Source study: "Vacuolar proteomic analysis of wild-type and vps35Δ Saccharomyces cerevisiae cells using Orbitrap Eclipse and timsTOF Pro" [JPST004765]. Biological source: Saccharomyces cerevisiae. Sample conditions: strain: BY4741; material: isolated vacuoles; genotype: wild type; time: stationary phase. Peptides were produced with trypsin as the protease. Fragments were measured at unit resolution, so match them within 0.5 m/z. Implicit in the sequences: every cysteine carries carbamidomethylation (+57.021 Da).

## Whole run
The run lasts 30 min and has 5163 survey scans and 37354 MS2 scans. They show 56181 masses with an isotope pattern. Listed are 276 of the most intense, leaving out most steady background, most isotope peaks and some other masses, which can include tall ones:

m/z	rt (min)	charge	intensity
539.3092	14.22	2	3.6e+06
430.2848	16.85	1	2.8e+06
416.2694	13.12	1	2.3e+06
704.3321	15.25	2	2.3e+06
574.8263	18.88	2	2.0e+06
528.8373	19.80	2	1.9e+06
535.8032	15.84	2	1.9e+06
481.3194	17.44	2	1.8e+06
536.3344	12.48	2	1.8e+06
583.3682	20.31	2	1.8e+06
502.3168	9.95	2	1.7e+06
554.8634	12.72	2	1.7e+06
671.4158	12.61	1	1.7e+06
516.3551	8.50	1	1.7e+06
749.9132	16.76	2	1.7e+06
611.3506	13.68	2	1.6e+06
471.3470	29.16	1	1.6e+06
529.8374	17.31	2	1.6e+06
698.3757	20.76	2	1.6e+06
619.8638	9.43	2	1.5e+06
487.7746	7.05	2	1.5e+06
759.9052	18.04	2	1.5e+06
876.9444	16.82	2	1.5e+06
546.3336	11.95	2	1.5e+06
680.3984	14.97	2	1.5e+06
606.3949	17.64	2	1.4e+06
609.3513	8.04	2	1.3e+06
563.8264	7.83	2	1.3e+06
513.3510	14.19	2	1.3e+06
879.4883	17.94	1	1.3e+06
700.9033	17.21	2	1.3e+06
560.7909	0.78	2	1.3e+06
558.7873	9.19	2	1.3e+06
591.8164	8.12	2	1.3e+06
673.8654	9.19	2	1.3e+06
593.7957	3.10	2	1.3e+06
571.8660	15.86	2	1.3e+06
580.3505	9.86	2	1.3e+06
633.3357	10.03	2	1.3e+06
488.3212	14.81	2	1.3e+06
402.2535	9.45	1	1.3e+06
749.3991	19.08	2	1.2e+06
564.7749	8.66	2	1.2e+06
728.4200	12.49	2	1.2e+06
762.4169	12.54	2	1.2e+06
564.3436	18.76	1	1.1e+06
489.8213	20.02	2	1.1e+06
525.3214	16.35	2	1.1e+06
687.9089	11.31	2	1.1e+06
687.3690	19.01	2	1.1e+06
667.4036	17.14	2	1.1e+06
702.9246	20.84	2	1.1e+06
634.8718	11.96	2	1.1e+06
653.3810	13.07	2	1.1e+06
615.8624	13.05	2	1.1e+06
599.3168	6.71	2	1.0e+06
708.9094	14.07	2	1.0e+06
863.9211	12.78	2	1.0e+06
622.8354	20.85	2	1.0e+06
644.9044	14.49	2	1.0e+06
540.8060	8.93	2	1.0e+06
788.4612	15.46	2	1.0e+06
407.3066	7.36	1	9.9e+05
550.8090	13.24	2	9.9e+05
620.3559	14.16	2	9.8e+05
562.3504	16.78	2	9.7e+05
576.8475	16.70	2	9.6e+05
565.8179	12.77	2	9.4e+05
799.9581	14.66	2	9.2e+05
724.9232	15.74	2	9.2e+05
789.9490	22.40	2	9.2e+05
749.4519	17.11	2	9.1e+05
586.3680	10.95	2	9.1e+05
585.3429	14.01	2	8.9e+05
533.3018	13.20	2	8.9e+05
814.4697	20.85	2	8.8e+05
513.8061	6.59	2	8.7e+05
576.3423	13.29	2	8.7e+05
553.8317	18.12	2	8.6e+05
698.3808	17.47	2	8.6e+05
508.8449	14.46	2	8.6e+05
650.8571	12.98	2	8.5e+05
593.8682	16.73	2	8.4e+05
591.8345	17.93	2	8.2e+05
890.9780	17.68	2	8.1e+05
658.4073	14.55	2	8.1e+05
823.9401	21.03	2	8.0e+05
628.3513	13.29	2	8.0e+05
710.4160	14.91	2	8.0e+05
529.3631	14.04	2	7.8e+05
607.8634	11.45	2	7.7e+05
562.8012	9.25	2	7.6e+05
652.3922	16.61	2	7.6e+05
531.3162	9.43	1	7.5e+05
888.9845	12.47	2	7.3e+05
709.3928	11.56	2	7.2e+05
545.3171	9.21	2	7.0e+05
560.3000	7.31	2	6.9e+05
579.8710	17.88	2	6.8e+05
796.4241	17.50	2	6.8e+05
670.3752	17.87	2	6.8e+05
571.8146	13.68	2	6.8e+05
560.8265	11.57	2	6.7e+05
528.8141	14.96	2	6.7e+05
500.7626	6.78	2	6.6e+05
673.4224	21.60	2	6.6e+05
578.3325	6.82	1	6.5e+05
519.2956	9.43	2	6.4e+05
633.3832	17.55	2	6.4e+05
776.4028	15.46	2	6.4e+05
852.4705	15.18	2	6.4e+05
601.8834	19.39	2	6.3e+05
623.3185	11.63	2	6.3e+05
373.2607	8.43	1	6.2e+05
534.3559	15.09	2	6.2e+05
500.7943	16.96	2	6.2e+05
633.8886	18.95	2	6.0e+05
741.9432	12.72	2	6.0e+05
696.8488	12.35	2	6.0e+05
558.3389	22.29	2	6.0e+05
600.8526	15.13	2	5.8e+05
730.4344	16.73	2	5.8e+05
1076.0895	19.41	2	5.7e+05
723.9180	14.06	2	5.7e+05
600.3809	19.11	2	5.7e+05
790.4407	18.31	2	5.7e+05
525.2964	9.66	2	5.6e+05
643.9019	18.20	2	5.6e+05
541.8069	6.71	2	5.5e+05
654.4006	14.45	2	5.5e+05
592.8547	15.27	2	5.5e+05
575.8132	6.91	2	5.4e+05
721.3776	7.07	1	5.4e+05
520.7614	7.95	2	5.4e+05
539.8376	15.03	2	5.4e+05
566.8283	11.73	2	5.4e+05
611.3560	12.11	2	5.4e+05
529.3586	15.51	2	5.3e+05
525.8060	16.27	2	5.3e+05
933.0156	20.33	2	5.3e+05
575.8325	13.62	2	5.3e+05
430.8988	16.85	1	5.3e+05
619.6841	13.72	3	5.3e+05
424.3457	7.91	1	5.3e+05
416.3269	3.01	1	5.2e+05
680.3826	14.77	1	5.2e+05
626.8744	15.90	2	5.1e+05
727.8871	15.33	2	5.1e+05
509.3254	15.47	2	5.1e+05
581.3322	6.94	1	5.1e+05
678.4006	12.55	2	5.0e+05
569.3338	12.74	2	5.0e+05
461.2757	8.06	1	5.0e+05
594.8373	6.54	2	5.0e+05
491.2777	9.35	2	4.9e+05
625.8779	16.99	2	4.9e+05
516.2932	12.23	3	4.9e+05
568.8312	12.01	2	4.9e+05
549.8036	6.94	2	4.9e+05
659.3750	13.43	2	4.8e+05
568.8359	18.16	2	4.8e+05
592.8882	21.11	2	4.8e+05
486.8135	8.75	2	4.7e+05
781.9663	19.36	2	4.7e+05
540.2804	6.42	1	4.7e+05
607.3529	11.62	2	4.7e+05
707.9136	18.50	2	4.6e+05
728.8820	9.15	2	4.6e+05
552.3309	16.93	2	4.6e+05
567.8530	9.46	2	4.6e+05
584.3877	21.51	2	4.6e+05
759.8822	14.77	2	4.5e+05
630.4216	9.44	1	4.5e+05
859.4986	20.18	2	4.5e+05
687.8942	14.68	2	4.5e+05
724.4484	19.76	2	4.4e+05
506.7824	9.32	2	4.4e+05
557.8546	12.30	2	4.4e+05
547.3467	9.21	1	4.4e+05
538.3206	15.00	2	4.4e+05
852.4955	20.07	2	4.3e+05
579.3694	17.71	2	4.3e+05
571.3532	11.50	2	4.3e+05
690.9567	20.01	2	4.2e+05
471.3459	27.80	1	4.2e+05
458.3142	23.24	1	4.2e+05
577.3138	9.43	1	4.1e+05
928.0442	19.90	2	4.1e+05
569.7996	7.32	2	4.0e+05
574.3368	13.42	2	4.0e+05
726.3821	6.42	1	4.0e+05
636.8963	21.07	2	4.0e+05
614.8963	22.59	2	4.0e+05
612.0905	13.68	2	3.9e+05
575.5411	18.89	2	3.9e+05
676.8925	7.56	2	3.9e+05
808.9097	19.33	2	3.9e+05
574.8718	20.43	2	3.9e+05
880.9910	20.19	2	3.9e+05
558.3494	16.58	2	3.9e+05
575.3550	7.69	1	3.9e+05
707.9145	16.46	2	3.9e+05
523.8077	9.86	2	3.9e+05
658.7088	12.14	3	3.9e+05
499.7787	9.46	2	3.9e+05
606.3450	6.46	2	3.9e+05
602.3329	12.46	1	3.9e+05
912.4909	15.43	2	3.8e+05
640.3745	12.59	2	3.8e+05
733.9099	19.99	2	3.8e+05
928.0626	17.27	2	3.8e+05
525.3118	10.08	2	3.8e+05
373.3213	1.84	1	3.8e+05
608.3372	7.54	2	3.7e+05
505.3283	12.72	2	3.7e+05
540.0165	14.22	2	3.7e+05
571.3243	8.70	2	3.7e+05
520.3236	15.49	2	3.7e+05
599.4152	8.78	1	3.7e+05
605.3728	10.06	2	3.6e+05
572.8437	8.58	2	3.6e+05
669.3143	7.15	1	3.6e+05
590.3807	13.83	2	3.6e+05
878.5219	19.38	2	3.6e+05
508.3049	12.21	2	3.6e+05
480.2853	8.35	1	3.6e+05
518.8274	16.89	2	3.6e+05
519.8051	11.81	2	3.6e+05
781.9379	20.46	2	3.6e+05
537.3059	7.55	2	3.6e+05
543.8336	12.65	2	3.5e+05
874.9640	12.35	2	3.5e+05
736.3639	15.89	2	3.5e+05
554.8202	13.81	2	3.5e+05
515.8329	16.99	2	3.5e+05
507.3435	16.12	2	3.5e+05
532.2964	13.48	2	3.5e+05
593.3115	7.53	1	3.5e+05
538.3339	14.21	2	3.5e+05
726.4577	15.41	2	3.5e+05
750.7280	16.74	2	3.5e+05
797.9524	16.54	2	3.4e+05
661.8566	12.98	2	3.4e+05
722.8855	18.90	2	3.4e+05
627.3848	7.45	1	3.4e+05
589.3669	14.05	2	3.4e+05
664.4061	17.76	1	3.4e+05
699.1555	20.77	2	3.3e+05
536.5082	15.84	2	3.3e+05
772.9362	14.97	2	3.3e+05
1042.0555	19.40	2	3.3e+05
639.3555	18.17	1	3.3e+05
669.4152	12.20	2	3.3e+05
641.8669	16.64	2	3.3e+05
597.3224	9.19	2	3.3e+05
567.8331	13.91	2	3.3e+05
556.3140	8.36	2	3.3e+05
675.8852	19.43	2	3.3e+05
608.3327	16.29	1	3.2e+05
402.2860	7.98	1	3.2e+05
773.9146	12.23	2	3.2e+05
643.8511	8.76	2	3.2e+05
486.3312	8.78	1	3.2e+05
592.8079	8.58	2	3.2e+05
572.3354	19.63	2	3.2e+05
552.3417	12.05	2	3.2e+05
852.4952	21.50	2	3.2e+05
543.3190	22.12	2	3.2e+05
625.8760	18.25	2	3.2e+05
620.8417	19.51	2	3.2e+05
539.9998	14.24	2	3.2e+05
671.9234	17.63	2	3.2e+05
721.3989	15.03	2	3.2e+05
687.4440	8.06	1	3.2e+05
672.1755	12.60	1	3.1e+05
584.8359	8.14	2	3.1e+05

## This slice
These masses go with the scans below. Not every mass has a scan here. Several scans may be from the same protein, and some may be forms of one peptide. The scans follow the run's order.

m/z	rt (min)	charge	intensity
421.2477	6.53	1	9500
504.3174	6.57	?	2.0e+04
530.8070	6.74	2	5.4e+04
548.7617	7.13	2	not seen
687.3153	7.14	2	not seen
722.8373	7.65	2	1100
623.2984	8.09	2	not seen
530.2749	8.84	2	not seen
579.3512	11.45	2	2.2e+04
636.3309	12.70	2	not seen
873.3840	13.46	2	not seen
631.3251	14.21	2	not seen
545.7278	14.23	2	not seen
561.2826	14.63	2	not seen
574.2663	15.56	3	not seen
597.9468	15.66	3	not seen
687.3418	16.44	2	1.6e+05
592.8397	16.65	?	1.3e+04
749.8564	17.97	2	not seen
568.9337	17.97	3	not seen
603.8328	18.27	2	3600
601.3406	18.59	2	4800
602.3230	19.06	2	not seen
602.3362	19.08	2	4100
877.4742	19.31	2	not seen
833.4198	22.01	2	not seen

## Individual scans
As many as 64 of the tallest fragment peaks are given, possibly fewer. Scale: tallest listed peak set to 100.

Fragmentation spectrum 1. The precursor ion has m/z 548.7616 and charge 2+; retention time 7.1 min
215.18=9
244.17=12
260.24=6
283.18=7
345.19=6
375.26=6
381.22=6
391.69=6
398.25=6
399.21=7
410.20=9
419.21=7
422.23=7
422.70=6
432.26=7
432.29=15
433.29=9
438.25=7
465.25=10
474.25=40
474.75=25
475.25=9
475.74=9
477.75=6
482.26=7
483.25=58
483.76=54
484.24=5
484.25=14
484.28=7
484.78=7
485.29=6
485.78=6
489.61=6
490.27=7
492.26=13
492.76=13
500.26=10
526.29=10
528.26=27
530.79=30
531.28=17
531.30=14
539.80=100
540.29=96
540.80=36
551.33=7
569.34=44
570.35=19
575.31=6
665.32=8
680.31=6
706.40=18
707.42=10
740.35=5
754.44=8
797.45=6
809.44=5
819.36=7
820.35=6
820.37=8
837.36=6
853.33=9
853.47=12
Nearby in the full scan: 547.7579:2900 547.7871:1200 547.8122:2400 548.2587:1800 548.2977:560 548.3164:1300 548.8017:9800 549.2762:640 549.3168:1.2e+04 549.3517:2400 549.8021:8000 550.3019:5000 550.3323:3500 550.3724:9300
Peak assignments: 260.24 = y2, 375.26 = y3, 432.29 = y4, 569.34 = y5, 706.40 = y6, 853.47 = y7, 244.17 = b2, 528.26 = b4, 665.32 = b5, 837.36 = b7, 483.25 = b8^2+, 551.33 = y5-H2O, 819.36 = b7-H2O, 820.37 = b7-NH3, 500.26 = a4, 539.80 = precursor-H2O^2+, 570.35 = y5 isotope, 707.42 = y6 isotope
Proposed peptide: ENFHHGDKL (very strong, 99%)

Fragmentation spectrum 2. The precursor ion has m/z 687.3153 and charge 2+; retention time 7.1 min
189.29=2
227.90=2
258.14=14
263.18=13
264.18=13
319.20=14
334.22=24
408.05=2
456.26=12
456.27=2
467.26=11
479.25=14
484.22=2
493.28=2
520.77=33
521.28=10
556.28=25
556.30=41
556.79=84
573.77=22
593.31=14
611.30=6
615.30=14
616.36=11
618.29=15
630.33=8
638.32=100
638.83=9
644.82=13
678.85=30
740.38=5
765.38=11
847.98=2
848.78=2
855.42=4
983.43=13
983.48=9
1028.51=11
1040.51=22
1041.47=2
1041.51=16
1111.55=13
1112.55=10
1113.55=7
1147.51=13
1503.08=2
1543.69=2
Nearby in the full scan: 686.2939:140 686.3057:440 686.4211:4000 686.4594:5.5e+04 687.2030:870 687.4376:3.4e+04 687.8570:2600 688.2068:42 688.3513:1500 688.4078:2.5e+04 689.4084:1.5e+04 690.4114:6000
Peak assignments: 319.20 = y3, 456.26 = y4, 593.31 = y5, 740.38 = y6, 983.43 = y8, 1040.51 = y9, 520.77 = y9^2+, 1111.55 = y10, 556.30 = y10^2+, 263.18 = b2, 334.22 = b3, 1112.55 = b10, 1041.47 = y9 isotope, 1113.55 = b10 isotope
Proposed peptide: VYAGENFHHGDK (very strong, 99%)

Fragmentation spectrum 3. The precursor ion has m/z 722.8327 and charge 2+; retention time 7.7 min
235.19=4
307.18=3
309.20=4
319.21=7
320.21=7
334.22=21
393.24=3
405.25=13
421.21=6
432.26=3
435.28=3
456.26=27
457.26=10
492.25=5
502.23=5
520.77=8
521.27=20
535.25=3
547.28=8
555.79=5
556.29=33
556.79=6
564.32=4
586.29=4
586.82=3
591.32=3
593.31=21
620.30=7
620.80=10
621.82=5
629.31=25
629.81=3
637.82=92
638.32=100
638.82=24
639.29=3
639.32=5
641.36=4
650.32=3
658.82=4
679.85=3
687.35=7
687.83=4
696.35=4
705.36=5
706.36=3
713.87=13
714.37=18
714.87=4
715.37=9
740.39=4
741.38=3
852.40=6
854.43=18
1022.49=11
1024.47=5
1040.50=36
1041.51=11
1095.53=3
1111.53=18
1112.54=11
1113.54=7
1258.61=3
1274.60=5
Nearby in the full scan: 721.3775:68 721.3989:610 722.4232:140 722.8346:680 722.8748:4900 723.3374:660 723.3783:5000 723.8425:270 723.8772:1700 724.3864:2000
Relative to scan 2, the neutral mass is about 71.03 Da heavier. Shared peaks include that scan's y3, y4, y5, y6, y9, y9^2+, y10 and y10^2+. Shifted by that mass: scan 2's b2 to 334.22 (b3 here), b3 to 405.25 (b4 here).
Peak assignments: 319.21 = y3, 456.26 = y4, 593.31 = y5, 740.39 = y6, 854.43 = y7, 492.25 = y8^2+, 1040.50 = y9, 520.77 = y9^2+, 1111.53 = y10, 556.29 = y10^2+, 1274.60 = y11, 637.82 = y11^2+, 334.22 = b3, 405.25 = b4, 591.32 = b6, 705.36 = b7, 852.40 = b8, 1022.49 = y9-H2O, 547.28 = y10-H2O^2+, 713.87 = precursor-H2O^2+, 457.26 = y4 isotope, 1041.51 = y9 isotope, 1112.54 = y10 isotope
Proposed peptide: AVYAGENFHHGDK (very strong, 99%)

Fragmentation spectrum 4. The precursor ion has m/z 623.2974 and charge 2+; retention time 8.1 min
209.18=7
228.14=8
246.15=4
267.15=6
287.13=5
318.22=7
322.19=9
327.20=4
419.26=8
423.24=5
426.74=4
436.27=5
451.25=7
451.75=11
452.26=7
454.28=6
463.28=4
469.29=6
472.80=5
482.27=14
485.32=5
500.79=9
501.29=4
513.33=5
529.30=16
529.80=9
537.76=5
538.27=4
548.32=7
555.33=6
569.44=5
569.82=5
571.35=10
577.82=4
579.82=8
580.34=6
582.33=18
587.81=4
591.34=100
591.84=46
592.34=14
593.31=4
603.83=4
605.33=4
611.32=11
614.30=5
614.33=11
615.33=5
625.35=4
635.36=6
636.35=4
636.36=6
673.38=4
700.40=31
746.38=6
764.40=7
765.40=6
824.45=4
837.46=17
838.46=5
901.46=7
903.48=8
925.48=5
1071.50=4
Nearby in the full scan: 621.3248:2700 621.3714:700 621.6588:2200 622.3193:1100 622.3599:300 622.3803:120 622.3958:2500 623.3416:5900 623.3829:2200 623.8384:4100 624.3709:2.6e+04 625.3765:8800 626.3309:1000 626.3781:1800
Peak assignments: 322.19 = y2, 451.25 = y3, 635.36 = y5, 318.22 = y5^2+, 764.40 = y6, 901.46 = y7, 500.79 = y8^2+, 529.30 = y9^2+, 579.82 = y10^2+, 246.15 = b3, 482.27 = b5, 611.32 = b6, 1071.50 = b10, 746.38 = y6-H2O, 228.14 = b3-H2O, 327.20 = b4-H2O, 614.33 = precursor-H2O^2+
Proposed peptide: STGVHEALEM(+15.99)R (very strong, 99%)

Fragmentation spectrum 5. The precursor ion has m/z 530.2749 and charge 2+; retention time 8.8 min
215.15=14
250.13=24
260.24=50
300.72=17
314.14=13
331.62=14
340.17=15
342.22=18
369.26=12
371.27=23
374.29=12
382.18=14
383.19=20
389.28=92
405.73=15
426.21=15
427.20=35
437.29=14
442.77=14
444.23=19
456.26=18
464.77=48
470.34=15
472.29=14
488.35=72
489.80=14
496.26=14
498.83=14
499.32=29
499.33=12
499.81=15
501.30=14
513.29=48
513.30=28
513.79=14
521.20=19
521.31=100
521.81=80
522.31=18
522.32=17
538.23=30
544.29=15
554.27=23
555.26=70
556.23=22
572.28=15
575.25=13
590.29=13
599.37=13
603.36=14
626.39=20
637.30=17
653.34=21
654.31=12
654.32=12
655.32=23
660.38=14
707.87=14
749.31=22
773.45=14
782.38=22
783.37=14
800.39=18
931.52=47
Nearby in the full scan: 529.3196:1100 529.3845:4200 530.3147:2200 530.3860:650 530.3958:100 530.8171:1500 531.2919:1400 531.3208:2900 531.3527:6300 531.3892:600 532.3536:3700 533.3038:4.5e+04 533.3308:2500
Peak assignments: 260.24 = y2, 389.28 = y3, 488.35 = y4, 931.52 = y8, 444.23 = b4, 572.28 = b5, 800.39 = b7, 464.77 = b8^2+, 371.27 = y3-H2O, 470.34 = y4-H2O, 599.37 = y5-NH3, 426.21 = b4-H2O, 427.20 = b4-NH3, 554.27 = b5-H2O, 555.26 = b5-NH3, 653.34 = b6-H2O, 782.38 = b7-H2O, 521.31 = precursor-H2O^2+, 556.23 = b5-NH3 isotope
Proposed peptide: QSNNQVEKL (very strong, 99%)

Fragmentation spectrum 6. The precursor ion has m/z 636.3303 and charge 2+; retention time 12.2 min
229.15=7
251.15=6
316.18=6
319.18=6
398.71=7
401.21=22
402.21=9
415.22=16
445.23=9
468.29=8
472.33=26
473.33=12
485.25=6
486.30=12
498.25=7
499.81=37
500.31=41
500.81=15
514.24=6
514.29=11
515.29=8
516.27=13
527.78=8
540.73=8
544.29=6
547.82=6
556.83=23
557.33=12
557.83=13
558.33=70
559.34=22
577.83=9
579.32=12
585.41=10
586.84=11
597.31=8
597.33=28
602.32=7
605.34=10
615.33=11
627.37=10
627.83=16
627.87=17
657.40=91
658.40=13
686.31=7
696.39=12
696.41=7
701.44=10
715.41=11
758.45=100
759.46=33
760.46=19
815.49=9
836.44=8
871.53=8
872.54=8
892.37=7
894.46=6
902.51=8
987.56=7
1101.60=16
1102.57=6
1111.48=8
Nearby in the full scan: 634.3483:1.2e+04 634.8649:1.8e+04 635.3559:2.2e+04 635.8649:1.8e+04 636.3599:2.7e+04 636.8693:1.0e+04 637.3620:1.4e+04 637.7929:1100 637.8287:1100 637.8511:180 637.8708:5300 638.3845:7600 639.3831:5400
Peak assignments: 558.33 = y5, 657.40 = y6, 758.45 = y7, 871.53 = y8, 1101.60 = y10, 586.84 = y11^2+, 401.21 = b4, 514.29 = b5, 615.33 = b6, 815.49 = b8, 229.15 = y2-NH3, 597.33 = b6-H2O, 696.39 = b7-H2O, 486.30 = a5, 686.31 = a7, 627.37 = precursor-H2O^2+, 559.34 = y5 isotope, 658.40 = y6 isotope, 759.46 = y7 isotope, 1102.57 = y10 isotope
Proposed peptide: VADDLTVTNPAR (very strong, 99%)

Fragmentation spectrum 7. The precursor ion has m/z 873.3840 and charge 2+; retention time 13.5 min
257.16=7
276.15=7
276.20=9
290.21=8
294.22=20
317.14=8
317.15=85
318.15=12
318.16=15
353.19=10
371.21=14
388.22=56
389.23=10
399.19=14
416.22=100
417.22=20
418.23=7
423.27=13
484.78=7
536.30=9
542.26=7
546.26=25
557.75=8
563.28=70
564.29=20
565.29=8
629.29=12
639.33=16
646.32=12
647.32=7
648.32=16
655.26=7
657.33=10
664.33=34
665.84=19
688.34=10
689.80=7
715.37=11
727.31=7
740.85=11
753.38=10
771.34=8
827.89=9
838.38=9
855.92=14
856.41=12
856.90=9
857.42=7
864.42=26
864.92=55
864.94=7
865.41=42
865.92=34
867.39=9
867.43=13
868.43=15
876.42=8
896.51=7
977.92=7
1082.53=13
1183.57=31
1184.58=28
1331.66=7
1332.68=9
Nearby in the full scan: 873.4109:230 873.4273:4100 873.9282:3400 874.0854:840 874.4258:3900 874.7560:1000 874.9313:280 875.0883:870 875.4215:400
Peak assignments: 294.22 = y2, 423.27 = y3, 639.33 = y5, 753.38 = y6, 867.43 = y7, 484.78 = y8^2+, 1082.53 = y9, 1183.57 = y10, 665.84 = y11^2+, 715.37 = y12^2+, 317.15 = b3, 416.22 = b4, 563.28 = b5, 664.33 = b6, 276.20 = y2-H2O, 399.19 = b4-NH3, 546.26 = b5-NH3, 646.32 = b6-H2O, 388.22 = a4, 864.42 = precursor-H2O^2+, 417.22 = b4 isotope, 564.29 = b5 isotope, 1184.58 = y10 isotope
Proposed peptide: SDNVFTNTNNSEEFK (very strong, 99%)

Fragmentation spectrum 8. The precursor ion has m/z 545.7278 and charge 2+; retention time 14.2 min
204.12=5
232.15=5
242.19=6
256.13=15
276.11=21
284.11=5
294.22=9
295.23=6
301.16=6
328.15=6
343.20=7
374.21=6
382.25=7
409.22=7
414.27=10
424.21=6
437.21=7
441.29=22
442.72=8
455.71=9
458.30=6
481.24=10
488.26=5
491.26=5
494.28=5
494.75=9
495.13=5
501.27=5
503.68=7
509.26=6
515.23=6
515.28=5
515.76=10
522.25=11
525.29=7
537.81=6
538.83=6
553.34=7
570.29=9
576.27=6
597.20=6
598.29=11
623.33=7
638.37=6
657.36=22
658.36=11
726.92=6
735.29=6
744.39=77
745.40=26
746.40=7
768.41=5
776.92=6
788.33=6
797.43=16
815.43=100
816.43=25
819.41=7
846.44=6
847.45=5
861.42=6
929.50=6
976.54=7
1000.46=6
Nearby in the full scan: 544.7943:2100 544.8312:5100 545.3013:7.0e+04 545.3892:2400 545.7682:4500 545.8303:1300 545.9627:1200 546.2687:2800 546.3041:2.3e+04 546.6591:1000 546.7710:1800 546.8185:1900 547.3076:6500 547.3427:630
Peak assignments: 294.22 = y2, 441.29 = y3, 570.29 = y4, 657.36 = y5, 744.39 = y6, 815.43 = y7, 488.26 = y8^2+, 276.11 = b2, 424.21 = y3-NH3, 553.34 = y4-NH3, 797.43 = y7-H2O or b7, 658.36 = y5 isotope, 745.40 = y6 isotope, 816.43 = y7 isotope
Proposed peptide: DCASSEFFK (very strong, 99%)

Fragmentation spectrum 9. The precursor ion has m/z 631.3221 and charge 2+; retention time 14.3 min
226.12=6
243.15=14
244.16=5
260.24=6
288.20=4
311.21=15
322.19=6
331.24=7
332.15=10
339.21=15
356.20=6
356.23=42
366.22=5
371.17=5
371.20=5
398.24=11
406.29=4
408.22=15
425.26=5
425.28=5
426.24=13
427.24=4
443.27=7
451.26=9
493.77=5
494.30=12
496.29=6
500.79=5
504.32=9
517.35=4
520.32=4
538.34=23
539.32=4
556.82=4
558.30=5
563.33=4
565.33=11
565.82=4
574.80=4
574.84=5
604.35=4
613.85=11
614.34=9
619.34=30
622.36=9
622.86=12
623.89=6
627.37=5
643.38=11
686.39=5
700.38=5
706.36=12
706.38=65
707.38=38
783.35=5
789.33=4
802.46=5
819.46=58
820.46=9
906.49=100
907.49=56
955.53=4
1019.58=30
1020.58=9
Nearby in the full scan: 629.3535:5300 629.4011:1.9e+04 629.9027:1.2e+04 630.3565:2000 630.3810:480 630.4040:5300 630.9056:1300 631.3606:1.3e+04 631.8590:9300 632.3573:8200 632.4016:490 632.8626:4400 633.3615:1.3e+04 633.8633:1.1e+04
Peak assignments: 504.32 = y4, 619.34 = y5, 706.38 = y6, 819.46 = y7, 906.49 = y8, 1019.58 = y9, 243.15 = b2, 356.23 = b3, 443.27 = b4, 643.38 = b6, 802.46 = y7-NH3, 565.33 = y10-H2O^2+, 226.12 = b2-NH3, 339.21 = b3-NH3, 425.26 = b4-H2O, 426.24 = b4-NH3, 538.34 = b5-H2O, 622.36 = precursor-H2O^2+, 427.24 = b4-NH3 isotope, 707.38 = y6 isotope, 820.46 = y7 isotope, 907.49 = y8 isotope, 1020.58 = y9 isotope
Proposed peptide: NQISISDELSR (very strong, 99%)

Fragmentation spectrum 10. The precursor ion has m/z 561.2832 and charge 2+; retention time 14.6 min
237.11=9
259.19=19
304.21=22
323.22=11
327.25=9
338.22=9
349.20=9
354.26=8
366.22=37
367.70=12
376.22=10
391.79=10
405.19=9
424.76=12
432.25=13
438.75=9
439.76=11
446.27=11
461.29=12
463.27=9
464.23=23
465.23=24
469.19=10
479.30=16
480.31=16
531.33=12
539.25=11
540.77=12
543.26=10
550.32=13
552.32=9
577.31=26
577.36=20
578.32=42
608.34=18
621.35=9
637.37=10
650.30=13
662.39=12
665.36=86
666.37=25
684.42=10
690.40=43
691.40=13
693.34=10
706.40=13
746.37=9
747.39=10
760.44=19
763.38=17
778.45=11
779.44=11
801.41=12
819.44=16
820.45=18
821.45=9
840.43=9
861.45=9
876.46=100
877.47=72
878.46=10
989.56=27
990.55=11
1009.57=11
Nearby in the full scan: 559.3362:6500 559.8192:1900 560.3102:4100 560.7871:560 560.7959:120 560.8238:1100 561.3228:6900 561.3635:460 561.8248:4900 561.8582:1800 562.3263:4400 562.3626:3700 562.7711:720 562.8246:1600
Peak assignments: 432.25 = y4, 349.20 = b3, 464.23 = b4, 577.31 = b5, 690.40 = b6, 819.44 = b7, 876.46 = b8, 989.56 = b9, 446.27 = b4-H2O, 801.41 = b7-H2O, 552.32 = precursor-H2O^2+, 691.40 = b6 isotope, 877.47 = b8 isotope
Proposed peptide: NPHDIIEGIN (very strong, 99%)

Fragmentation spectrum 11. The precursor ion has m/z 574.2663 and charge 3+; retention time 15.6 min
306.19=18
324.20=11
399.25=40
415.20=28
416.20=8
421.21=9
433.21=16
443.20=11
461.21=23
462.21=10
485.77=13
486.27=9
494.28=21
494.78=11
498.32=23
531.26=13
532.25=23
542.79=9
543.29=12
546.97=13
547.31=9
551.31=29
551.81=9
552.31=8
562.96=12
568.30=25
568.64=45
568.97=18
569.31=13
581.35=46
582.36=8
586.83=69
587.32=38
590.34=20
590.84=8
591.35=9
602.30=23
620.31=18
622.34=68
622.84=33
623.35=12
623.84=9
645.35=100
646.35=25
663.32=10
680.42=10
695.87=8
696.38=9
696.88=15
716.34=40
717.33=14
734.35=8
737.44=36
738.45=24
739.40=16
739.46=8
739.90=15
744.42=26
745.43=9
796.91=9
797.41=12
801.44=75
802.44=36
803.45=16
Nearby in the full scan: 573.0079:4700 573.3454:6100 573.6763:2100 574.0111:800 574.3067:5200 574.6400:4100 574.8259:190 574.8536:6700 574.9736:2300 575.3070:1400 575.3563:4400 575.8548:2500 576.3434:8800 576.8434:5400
Peak assignments: 399.25 = y3, 498.32 = y4, 645.35 = y5, 744.42 = y6, 801.44 = y7, 494.28 = y8^2+, 551.31 = y9^2+, 586.83 = y10^2+, 622.34 = y11^2+, 695.87 = y12^2+, 796.91 = y14^2+, 620.31 = b6, 734.35 = b7, 531.26 = b5-H2O, 532.25 = b5-NH3, 602.30 = b6-H2O, 568.64 = precursor-H2O^3+, 646.35 = y5 isotope, 745.43 = y6 isotope, 802.44 = y7 isotope
Proposed peptide: QDSFAANWGVM(+15.99)VSHR (very strong, 99%)

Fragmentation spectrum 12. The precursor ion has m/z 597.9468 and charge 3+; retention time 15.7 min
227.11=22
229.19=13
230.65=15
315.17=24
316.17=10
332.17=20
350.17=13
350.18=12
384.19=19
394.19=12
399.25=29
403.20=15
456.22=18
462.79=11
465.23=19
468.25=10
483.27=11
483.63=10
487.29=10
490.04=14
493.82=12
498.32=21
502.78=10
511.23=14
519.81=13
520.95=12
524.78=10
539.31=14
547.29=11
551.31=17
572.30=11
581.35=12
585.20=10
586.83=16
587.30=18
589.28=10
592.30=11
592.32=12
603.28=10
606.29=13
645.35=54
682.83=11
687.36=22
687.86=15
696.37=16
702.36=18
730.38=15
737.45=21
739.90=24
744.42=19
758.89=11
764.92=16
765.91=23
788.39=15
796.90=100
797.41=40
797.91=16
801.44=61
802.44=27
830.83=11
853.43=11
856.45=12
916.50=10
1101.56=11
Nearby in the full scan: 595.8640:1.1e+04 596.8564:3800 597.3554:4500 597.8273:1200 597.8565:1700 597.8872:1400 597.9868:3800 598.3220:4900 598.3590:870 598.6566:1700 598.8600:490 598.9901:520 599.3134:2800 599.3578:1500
Compared with scan 11, the neutral mass is about 71.04 Da heavier. Shared peaks include that scan's y3, y4, y5, y6, y7, y9^2+, y10^2+ and y14^2+.
Peak assignments: 399.25 = y3, 498.32 = y4, 645.35 = y5, 744.42 = y6, 801.44 = y7, 1101.56 = y9, 551.31 = y9^2+, 586.83 = y10^2+, 796.90 = y14^2+, 315.17 = b3, 403.20 = b8^2+, 524.78 = b10^2+, 384.19 = b4-H2O, 603.28 = b6-NH3, 802.44 = y7 isotope
Proposed peptide: AQDSFAANWGVM(+15.99)VSHR (very strong, 99%)

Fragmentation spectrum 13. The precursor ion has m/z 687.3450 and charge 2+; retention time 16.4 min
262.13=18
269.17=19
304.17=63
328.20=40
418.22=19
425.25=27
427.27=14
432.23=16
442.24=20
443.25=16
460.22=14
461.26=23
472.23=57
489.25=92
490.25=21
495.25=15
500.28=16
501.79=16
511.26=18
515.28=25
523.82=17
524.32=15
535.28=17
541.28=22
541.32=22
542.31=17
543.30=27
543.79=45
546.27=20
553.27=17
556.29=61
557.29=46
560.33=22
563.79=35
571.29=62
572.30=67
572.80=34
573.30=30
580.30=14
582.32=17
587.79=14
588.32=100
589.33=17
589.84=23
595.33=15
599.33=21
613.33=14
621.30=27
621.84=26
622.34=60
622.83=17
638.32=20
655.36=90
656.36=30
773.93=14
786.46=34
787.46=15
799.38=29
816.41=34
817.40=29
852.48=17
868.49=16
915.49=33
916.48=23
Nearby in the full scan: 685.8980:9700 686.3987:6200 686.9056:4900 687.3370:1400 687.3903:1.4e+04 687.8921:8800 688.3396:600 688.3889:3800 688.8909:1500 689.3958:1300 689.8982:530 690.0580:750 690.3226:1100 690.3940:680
Peak assignments: 786.46 = y7, 304.17 = b3, 418.22 = b4, 489.25 = b5, 588.32 = b6, 816.41 = b8, 915.49 = b9, 442.24 = y4-NH3, 541.32 = y5-NH3, 868.49 = y8-NH3, 472.23 = b5-NH3, 799.38 = b8-NH3, 461.26 = a5, 490.25 = b5 isotope, 589.33 = b6 isotope, 787.46 = y7 isotope, 916.48 = b9 isotope
Proposed peptide: GVM(+15.99)NAVNNVNNVI (very strong, 99%)

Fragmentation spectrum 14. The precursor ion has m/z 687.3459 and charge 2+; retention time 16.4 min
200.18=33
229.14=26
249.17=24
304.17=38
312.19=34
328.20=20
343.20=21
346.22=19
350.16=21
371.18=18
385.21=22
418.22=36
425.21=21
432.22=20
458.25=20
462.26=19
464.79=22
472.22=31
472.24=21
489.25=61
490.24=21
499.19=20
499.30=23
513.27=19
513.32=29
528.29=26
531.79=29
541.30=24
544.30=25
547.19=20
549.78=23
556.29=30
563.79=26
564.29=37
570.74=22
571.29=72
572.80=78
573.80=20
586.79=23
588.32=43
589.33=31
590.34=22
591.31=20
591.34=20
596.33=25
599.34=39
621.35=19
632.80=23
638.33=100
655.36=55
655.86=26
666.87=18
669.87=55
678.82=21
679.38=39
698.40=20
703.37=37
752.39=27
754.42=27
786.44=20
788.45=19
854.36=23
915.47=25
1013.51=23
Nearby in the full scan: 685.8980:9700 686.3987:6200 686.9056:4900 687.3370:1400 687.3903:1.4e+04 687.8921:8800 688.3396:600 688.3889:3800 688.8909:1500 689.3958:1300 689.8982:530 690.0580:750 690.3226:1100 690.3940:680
Peak assignments: no ion series assigned
Proposed peptide: no reliable match

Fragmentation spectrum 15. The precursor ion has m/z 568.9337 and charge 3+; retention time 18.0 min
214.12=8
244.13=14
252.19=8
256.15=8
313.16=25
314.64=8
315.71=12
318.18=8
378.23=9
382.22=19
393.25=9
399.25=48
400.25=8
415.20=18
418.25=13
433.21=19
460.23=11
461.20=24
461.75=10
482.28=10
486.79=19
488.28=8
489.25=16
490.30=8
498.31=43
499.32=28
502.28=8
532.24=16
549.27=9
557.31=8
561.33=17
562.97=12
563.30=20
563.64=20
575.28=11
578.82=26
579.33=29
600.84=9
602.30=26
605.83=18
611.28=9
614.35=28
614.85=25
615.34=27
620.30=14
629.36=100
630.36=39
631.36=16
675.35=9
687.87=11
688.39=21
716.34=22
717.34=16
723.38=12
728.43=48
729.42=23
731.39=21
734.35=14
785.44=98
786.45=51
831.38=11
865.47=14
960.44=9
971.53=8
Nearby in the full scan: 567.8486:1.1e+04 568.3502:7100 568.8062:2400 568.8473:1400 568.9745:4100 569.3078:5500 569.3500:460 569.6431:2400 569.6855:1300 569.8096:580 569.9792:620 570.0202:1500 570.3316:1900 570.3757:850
Relative to scan 11, the neutral mass is about 16.00 Da lighter. The peaks in common include that scan's b6, b7, y3 and y4. Shifted by that mass, divided by the ion's charge: scan 11's y5 to 629.36, y6 to 728.43, y7 to 785.44, y10^2+ to 578.82, y11^2+ to 614.35.
Peak assignments: 399.25 = y3, 498.31 = y4, 629.36 = y5, 728.43 = y6, 785.44 = y7, 393.25 = y7^2+, 971.53 = y8, 578.82 = y10^2+, 614.35 = y11^2+, 687.87 = y12^2+, 731.39 = y13^2+, 244.13 = b2, 549.27 = b5, 620.30 = b6, 734.35 = b7, 489.25 = b9^2+, 382.22 = y3-NH3, 313.16 = b3-H2O, 460.23 = b4-H2O, 532.24 = b5-NH3, 602.30 = b6-H2O, 716.34 = b7-H2O, 563.30 = precursor-H2O^3+, 400.25 = y3 isotope, 630.36 = y5 isotope, 729.42 = y6 isotope, 786.45 = y7 isotope
Proposed peptide: QDSFAANWGVMVSHR (very strong, 99%)

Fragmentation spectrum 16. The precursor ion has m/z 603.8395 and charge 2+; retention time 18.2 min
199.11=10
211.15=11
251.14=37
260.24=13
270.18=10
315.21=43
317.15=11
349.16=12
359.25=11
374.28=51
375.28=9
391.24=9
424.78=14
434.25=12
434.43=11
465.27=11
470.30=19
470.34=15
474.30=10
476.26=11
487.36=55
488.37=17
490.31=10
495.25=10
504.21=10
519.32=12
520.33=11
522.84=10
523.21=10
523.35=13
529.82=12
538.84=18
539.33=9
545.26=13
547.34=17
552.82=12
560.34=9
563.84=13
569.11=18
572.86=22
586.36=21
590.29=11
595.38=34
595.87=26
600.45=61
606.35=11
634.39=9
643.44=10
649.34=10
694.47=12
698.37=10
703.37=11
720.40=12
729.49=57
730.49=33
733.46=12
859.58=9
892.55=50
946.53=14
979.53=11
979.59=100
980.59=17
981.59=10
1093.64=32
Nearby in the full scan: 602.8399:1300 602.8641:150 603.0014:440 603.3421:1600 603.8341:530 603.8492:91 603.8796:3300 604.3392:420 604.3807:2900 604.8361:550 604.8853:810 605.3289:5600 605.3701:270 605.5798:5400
Peak assignments: 260.24 = y2, 374.28 = y3, 487.36 = y4, 600.45 = y5, 729.49 = y6, 892.55 = y7, 979.59 = y8, 490.31 = y8^2+, 1093.64 = y9, 547.34 = y9^2+, 315.21 = b3, 720.40 = b6, 470.30 = y4-NH3, 211.15 = b2-NH3, 590.29 = b5-NH3, 703.37 = b6-NH3, 375.28 = y3 isotope, 488.37 = y4 isotope, 730.49 = y6 isotope, 980.59 = y8 isotope
Proposed peptide: LNSYELINLK (very strong, 99%)

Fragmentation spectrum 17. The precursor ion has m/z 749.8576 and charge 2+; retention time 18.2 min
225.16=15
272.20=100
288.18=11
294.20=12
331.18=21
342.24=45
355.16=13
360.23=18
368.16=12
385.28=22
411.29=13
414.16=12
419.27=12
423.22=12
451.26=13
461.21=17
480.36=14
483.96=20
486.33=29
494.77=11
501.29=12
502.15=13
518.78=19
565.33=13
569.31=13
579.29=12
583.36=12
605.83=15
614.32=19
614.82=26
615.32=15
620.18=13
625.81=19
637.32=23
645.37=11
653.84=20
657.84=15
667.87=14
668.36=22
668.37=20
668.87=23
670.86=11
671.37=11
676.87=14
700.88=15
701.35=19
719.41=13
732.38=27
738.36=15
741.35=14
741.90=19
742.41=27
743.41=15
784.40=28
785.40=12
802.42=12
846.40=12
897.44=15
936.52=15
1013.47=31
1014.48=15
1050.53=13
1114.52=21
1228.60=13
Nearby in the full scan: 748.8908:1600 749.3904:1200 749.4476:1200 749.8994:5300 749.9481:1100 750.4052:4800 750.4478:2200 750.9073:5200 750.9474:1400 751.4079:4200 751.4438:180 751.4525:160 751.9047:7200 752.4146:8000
Peak assignments: 294.20 = y2, 637.32 = y5, 784.40 = y6, 1013.47 = y8, 1114.52 = y9, 614.32 = y10^2+, 670.86 = y11^2+, 272.20 = b3, 385.28 = b4, 486.33 = b5, 583.36 = b6-NH3, 785.40 = y6 isotope, 1014.48 = y8 isotope
Proposed peptide: TGLLTNDFDDIM(+15.99)K (very strong, 99%)

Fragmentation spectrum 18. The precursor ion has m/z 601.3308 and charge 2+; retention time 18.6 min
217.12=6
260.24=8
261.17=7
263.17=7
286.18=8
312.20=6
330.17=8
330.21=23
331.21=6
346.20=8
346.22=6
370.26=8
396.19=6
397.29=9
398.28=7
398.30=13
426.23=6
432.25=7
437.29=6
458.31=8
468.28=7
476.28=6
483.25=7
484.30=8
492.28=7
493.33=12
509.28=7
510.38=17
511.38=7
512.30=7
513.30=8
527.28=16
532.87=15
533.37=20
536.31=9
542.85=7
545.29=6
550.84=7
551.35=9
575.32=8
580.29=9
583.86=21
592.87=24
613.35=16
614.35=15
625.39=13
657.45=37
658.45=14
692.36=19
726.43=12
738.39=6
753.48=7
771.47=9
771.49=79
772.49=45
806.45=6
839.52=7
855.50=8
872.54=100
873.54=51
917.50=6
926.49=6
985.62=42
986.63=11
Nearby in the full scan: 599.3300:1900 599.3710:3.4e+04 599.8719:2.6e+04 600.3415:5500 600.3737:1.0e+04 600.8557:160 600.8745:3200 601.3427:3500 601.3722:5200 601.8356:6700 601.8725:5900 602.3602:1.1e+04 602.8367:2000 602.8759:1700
Peak assignments: 260.24 = y2, 397.29 = y3, 510.38 = y4, 657.45 = y5, 771.49 = y6, 872.54 = y7, 985.62 = y8, 550.84 = y9^2+, 217.12 = b2, 330.21 = b3, 545.29 = b5, 692.36 = b6, 492.28 = y4-H2O, 753.48 = y6-H2O, 855.50 = y7-NH3, 312.20 = b3-H2O, 527.28 = b5-H2O, 493.33 = y4-NH3 or y8^2+, 511.38 = y4 isotope, 658.45 = y5 isotope, 772.49 = y6 isotope, 873.54 = y7 isotope, 986.63 = y8 isotope
Proposed peptide: TDITNFIHIK (very strong, 99%)

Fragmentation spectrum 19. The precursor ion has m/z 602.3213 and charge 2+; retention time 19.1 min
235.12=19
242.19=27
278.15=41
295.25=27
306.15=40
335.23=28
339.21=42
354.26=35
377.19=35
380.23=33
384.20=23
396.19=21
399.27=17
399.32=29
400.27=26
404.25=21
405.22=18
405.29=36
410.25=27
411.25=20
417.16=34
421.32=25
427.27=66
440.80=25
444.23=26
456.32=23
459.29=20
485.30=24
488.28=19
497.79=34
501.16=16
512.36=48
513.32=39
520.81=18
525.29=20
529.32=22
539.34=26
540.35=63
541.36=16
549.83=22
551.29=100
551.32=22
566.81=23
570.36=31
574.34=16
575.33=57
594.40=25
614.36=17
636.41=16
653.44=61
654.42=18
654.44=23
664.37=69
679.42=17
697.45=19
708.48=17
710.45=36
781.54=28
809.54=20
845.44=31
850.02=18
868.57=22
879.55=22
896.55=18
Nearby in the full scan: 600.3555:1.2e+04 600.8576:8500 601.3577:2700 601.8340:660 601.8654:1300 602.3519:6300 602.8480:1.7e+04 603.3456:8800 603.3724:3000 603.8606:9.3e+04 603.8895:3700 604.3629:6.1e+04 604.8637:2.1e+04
Peak assignments: 551.29 = y6, 664.37 = y7, 242.19 = b3, 427.27 = b5, 540.35 = b6, 653.44 = b7, 710.45 = b8, 809.54 = b9, 896.55 = b10, 339.21 = b4-NH3, 410.25 = b5-NH3, 636.41 = b7-NH3, 879.55 = b10-NH3, 399.32 = a5, 541.36 = b6 isotope, 654.42 = b7 isotope
Proposed peptide: LGANAILGVSM(+15.99)AA (very strong, 99%)

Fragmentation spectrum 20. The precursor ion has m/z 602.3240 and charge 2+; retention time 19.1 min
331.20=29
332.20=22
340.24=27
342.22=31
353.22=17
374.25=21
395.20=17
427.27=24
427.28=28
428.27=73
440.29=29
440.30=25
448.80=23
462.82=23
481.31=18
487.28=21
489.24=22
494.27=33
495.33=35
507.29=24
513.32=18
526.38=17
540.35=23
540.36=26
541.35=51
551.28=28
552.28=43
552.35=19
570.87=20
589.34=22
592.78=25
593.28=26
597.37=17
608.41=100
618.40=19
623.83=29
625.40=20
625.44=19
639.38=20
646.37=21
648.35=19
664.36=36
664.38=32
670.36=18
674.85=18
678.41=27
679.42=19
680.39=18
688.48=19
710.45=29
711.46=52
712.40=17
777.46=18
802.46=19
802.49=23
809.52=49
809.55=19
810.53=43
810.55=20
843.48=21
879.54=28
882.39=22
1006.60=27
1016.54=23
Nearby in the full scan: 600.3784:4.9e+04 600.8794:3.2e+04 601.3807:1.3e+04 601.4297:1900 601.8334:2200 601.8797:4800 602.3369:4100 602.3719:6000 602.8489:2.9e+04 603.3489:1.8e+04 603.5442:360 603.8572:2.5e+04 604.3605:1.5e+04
The same precursor as scan 19 and at about the same time. The peaks in common include that scan's b5, b6, b8, b9, y6 and y7.
Peak assignments: 395.20 = y4, 494.27 = y5, 551.28 = y6, 664.36 = y7, 777.46 = y8, 427.28 = b5, 540.36 = b6, 710.45 = b8, 809.52 = b9, 646.37 = y7-H2O, 1016.54 = y11-NH3, 879.54 = b10-NH3, 593.28 = precursor-H2O^2+
Proposed peptide: LGANAILGVSM(+15.99)AA (weak, 60%); alternatively anything else (weak, 40%)

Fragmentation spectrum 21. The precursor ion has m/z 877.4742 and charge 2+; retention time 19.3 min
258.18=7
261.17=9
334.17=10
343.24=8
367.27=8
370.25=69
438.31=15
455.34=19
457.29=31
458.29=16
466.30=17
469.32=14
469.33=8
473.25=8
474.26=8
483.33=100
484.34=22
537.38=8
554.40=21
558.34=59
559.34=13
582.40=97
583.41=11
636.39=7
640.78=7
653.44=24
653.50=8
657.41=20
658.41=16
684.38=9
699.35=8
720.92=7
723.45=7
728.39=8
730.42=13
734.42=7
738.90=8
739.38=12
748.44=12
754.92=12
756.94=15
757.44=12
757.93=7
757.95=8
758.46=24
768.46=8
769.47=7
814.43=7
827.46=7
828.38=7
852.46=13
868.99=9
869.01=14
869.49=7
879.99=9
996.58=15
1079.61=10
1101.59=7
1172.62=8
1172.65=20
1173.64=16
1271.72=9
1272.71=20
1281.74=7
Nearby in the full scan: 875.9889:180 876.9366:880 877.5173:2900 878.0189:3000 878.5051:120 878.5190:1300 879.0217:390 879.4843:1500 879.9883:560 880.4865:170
Relative to scan 6, the neutral mass is about 482.29 Da heavier. The peaks in common include that scan's y5, y6, y7 and y10. Moved by the same mass: that scan's b5 to 996.58 (b10 here).
Peak assignments: 343.24 = y3, 457.29 = y4, 558.34 = y5, 657.41 = y6, 758.46 = y7, 1101.59 = y10, 1172.65 = y11, 1271.72 = y12, 756.94 = y14^2+, 370.25 = b4, 483.33 = b5, 582.40 = b6, 653.44 = b7, 768.46 = b8, 996.58 = b10, 466.30 = b5-NH3, 1079.61 = b11-H2O, 455.34 = a5, 554.40 = a6, 484.34 = b5 isotope, 559.34 = y5 isotope, 583.41 = b6 isotope, 1173.64 = y11 isotope
Proposed peptide: AGIQIVADDLTVTNPAR (very strong, 99%)

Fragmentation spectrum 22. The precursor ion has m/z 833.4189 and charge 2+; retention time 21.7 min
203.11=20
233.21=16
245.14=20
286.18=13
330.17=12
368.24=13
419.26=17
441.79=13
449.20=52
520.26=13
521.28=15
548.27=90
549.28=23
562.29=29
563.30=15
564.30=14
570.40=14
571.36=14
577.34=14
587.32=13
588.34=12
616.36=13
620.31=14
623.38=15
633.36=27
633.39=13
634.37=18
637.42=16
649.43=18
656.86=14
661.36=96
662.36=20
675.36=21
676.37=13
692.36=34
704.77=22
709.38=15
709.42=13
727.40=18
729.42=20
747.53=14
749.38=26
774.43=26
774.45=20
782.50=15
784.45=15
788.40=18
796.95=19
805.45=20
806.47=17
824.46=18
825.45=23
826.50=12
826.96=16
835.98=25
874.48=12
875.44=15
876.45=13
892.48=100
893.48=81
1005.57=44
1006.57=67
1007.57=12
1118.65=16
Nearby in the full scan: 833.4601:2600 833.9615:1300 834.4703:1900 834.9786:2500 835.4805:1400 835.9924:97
Peak assignments: 419.26 = y4, 520.26 = y5, 577.34 = y6, 692.36 = y7, 805.45 = y8, 892.48 = y9, 1005.57 = y10, 1118.65 = y11, 286.18 = b3, 548.27 = b5, 661.36 = b6, 774.43 = b7, 330.17 = y3-H2O, 675.36 = y7-NH3, 788.40 = y8-NH3, 874.48 = y9-H2O, 875.44 = y9-NH3, 633.36 = a6 or y12^2+, 824.46 = precursor-H2O^2+, 549.28 = b5 isotope, 662.36 = b6 isotope
Proposed peptide: AVDDFLISLDGTANKS (weak, 50%); alternatively AVDDFLLSLDGTANKS (weak, 50%)

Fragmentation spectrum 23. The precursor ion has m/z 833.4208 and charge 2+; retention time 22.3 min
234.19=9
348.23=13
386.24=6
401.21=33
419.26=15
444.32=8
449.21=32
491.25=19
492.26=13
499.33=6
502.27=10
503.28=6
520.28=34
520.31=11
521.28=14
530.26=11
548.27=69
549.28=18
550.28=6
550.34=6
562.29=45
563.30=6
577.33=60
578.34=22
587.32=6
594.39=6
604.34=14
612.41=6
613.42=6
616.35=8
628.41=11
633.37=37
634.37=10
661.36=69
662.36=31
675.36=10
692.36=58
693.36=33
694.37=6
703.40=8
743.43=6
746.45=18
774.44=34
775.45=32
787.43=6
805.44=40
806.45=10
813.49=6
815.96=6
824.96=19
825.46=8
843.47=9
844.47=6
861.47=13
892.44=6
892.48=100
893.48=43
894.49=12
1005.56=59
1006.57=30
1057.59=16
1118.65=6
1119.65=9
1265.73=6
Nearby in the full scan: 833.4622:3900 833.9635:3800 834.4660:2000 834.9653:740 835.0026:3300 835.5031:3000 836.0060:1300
Peak assignments: 234.19 = y2, 348.23 = y3, 419.26 = y4, 520.28 = y5, 577.33 = y6, 692.36 = y7, 805.44 = y8, 892.48 = y9, 1005.56 = y10, 1265.73 = y12, 401.21 = b4, 548.27 = b5, 661.36 = b6, 774.44 = b7, 861.47 = b8, 502.27 = y5-H2O, 675.36 = y7-NH3, 787.43 = y8-H2O, 530.26 = b5-H2O, 843.47 = b8-H2O, 746.45 = a7, 633.37 = y12^2+ or a6, 549.28 = b5 isotope, 578.34 = y6 isotope, 662.36 = b6 isotope, 693.36 = y7 isotope, 806.45 = y8 isotope, 893.48 = y9 isotope, 1006.57 = y10 isotope
Proposed peptide: AVDDFLISLDGTANKS (weak, 50%); alternatively AVDDFLLSLDGTANKS (weak, 50%)

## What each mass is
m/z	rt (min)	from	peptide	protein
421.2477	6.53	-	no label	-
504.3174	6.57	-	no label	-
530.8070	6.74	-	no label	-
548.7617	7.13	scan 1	ENFHHGDKL	ENO2 (or a close relative)
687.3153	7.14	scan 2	VYAGENFHHGDK	ENO2
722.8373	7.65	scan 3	AVYAGENFHHGDK	ENO2
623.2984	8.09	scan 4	STGVHEALEM(+15.99)R	ENO2 (or a close relative)
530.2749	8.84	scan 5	QSNNQVEKL	SSS1
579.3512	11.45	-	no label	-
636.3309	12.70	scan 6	VADDLTVTNPAR	ENO2
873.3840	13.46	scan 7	SDNVFTNTNNSEEFK	VPS3
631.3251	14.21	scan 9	NQISISDELSR	VPS3
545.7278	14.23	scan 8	DCASSEFFK	ENO2 (or a close relative)
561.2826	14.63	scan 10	NPHDIIEGIN	RPL12A
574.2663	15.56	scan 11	QDSFAANWGVM(+15.99)VSHR	ENO2
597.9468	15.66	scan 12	AQDSFAANWGVM(+15.99)VSHR	ENO2
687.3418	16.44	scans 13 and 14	GVM(+15.99)NAVNNVNNVI	ENO2
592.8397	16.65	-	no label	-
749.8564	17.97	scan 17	TGLLTNDFDDIM(+15.99)K	VPS3
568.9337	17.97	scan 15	QDSFAANWGVMVSHR	ENO2
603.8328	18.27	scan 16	LNSYELINLK	VPS3
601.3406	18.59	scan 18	TDITNFIHIK	VPS3
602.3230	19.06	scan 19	LGANAILGVSM(+15.99)AA	ENO2
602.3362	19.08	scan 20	LGANAILGVSM(+15.99)AA (uncertain)	ENO2, if the peptide is right
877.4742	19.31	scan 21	AGIQIVADDLTVTNPAR	ENO2
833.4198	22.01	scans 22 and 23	AVDDFLISLDGTANKS (I or L uncertain)	ENO2 (or a close relative)

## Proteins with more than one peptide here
- Scans 1, 2, 3, 4, 6, 8, 11, 12, 13, 15, 19, 21, 22 and 23: 12 peptides of Enolase 2 (ENO2, P00925). These scans cover residues 40-50, 61-73, 89-104, 106-118, 247-255, 314-330, 360-375 and 424-437 of its 437 residues. 4 of the peptides could also come from a close relative. Scan 20 may belong here too.
- Scans 7, 9, 16, 17 and 18: 5 peptides of Vacuolar protein sorting-associated protein 3 (VPS3, P23643). These scans cover residues 293-302, 415-429, 610-622, 819-828 and 995-1005 of its 1011 residues.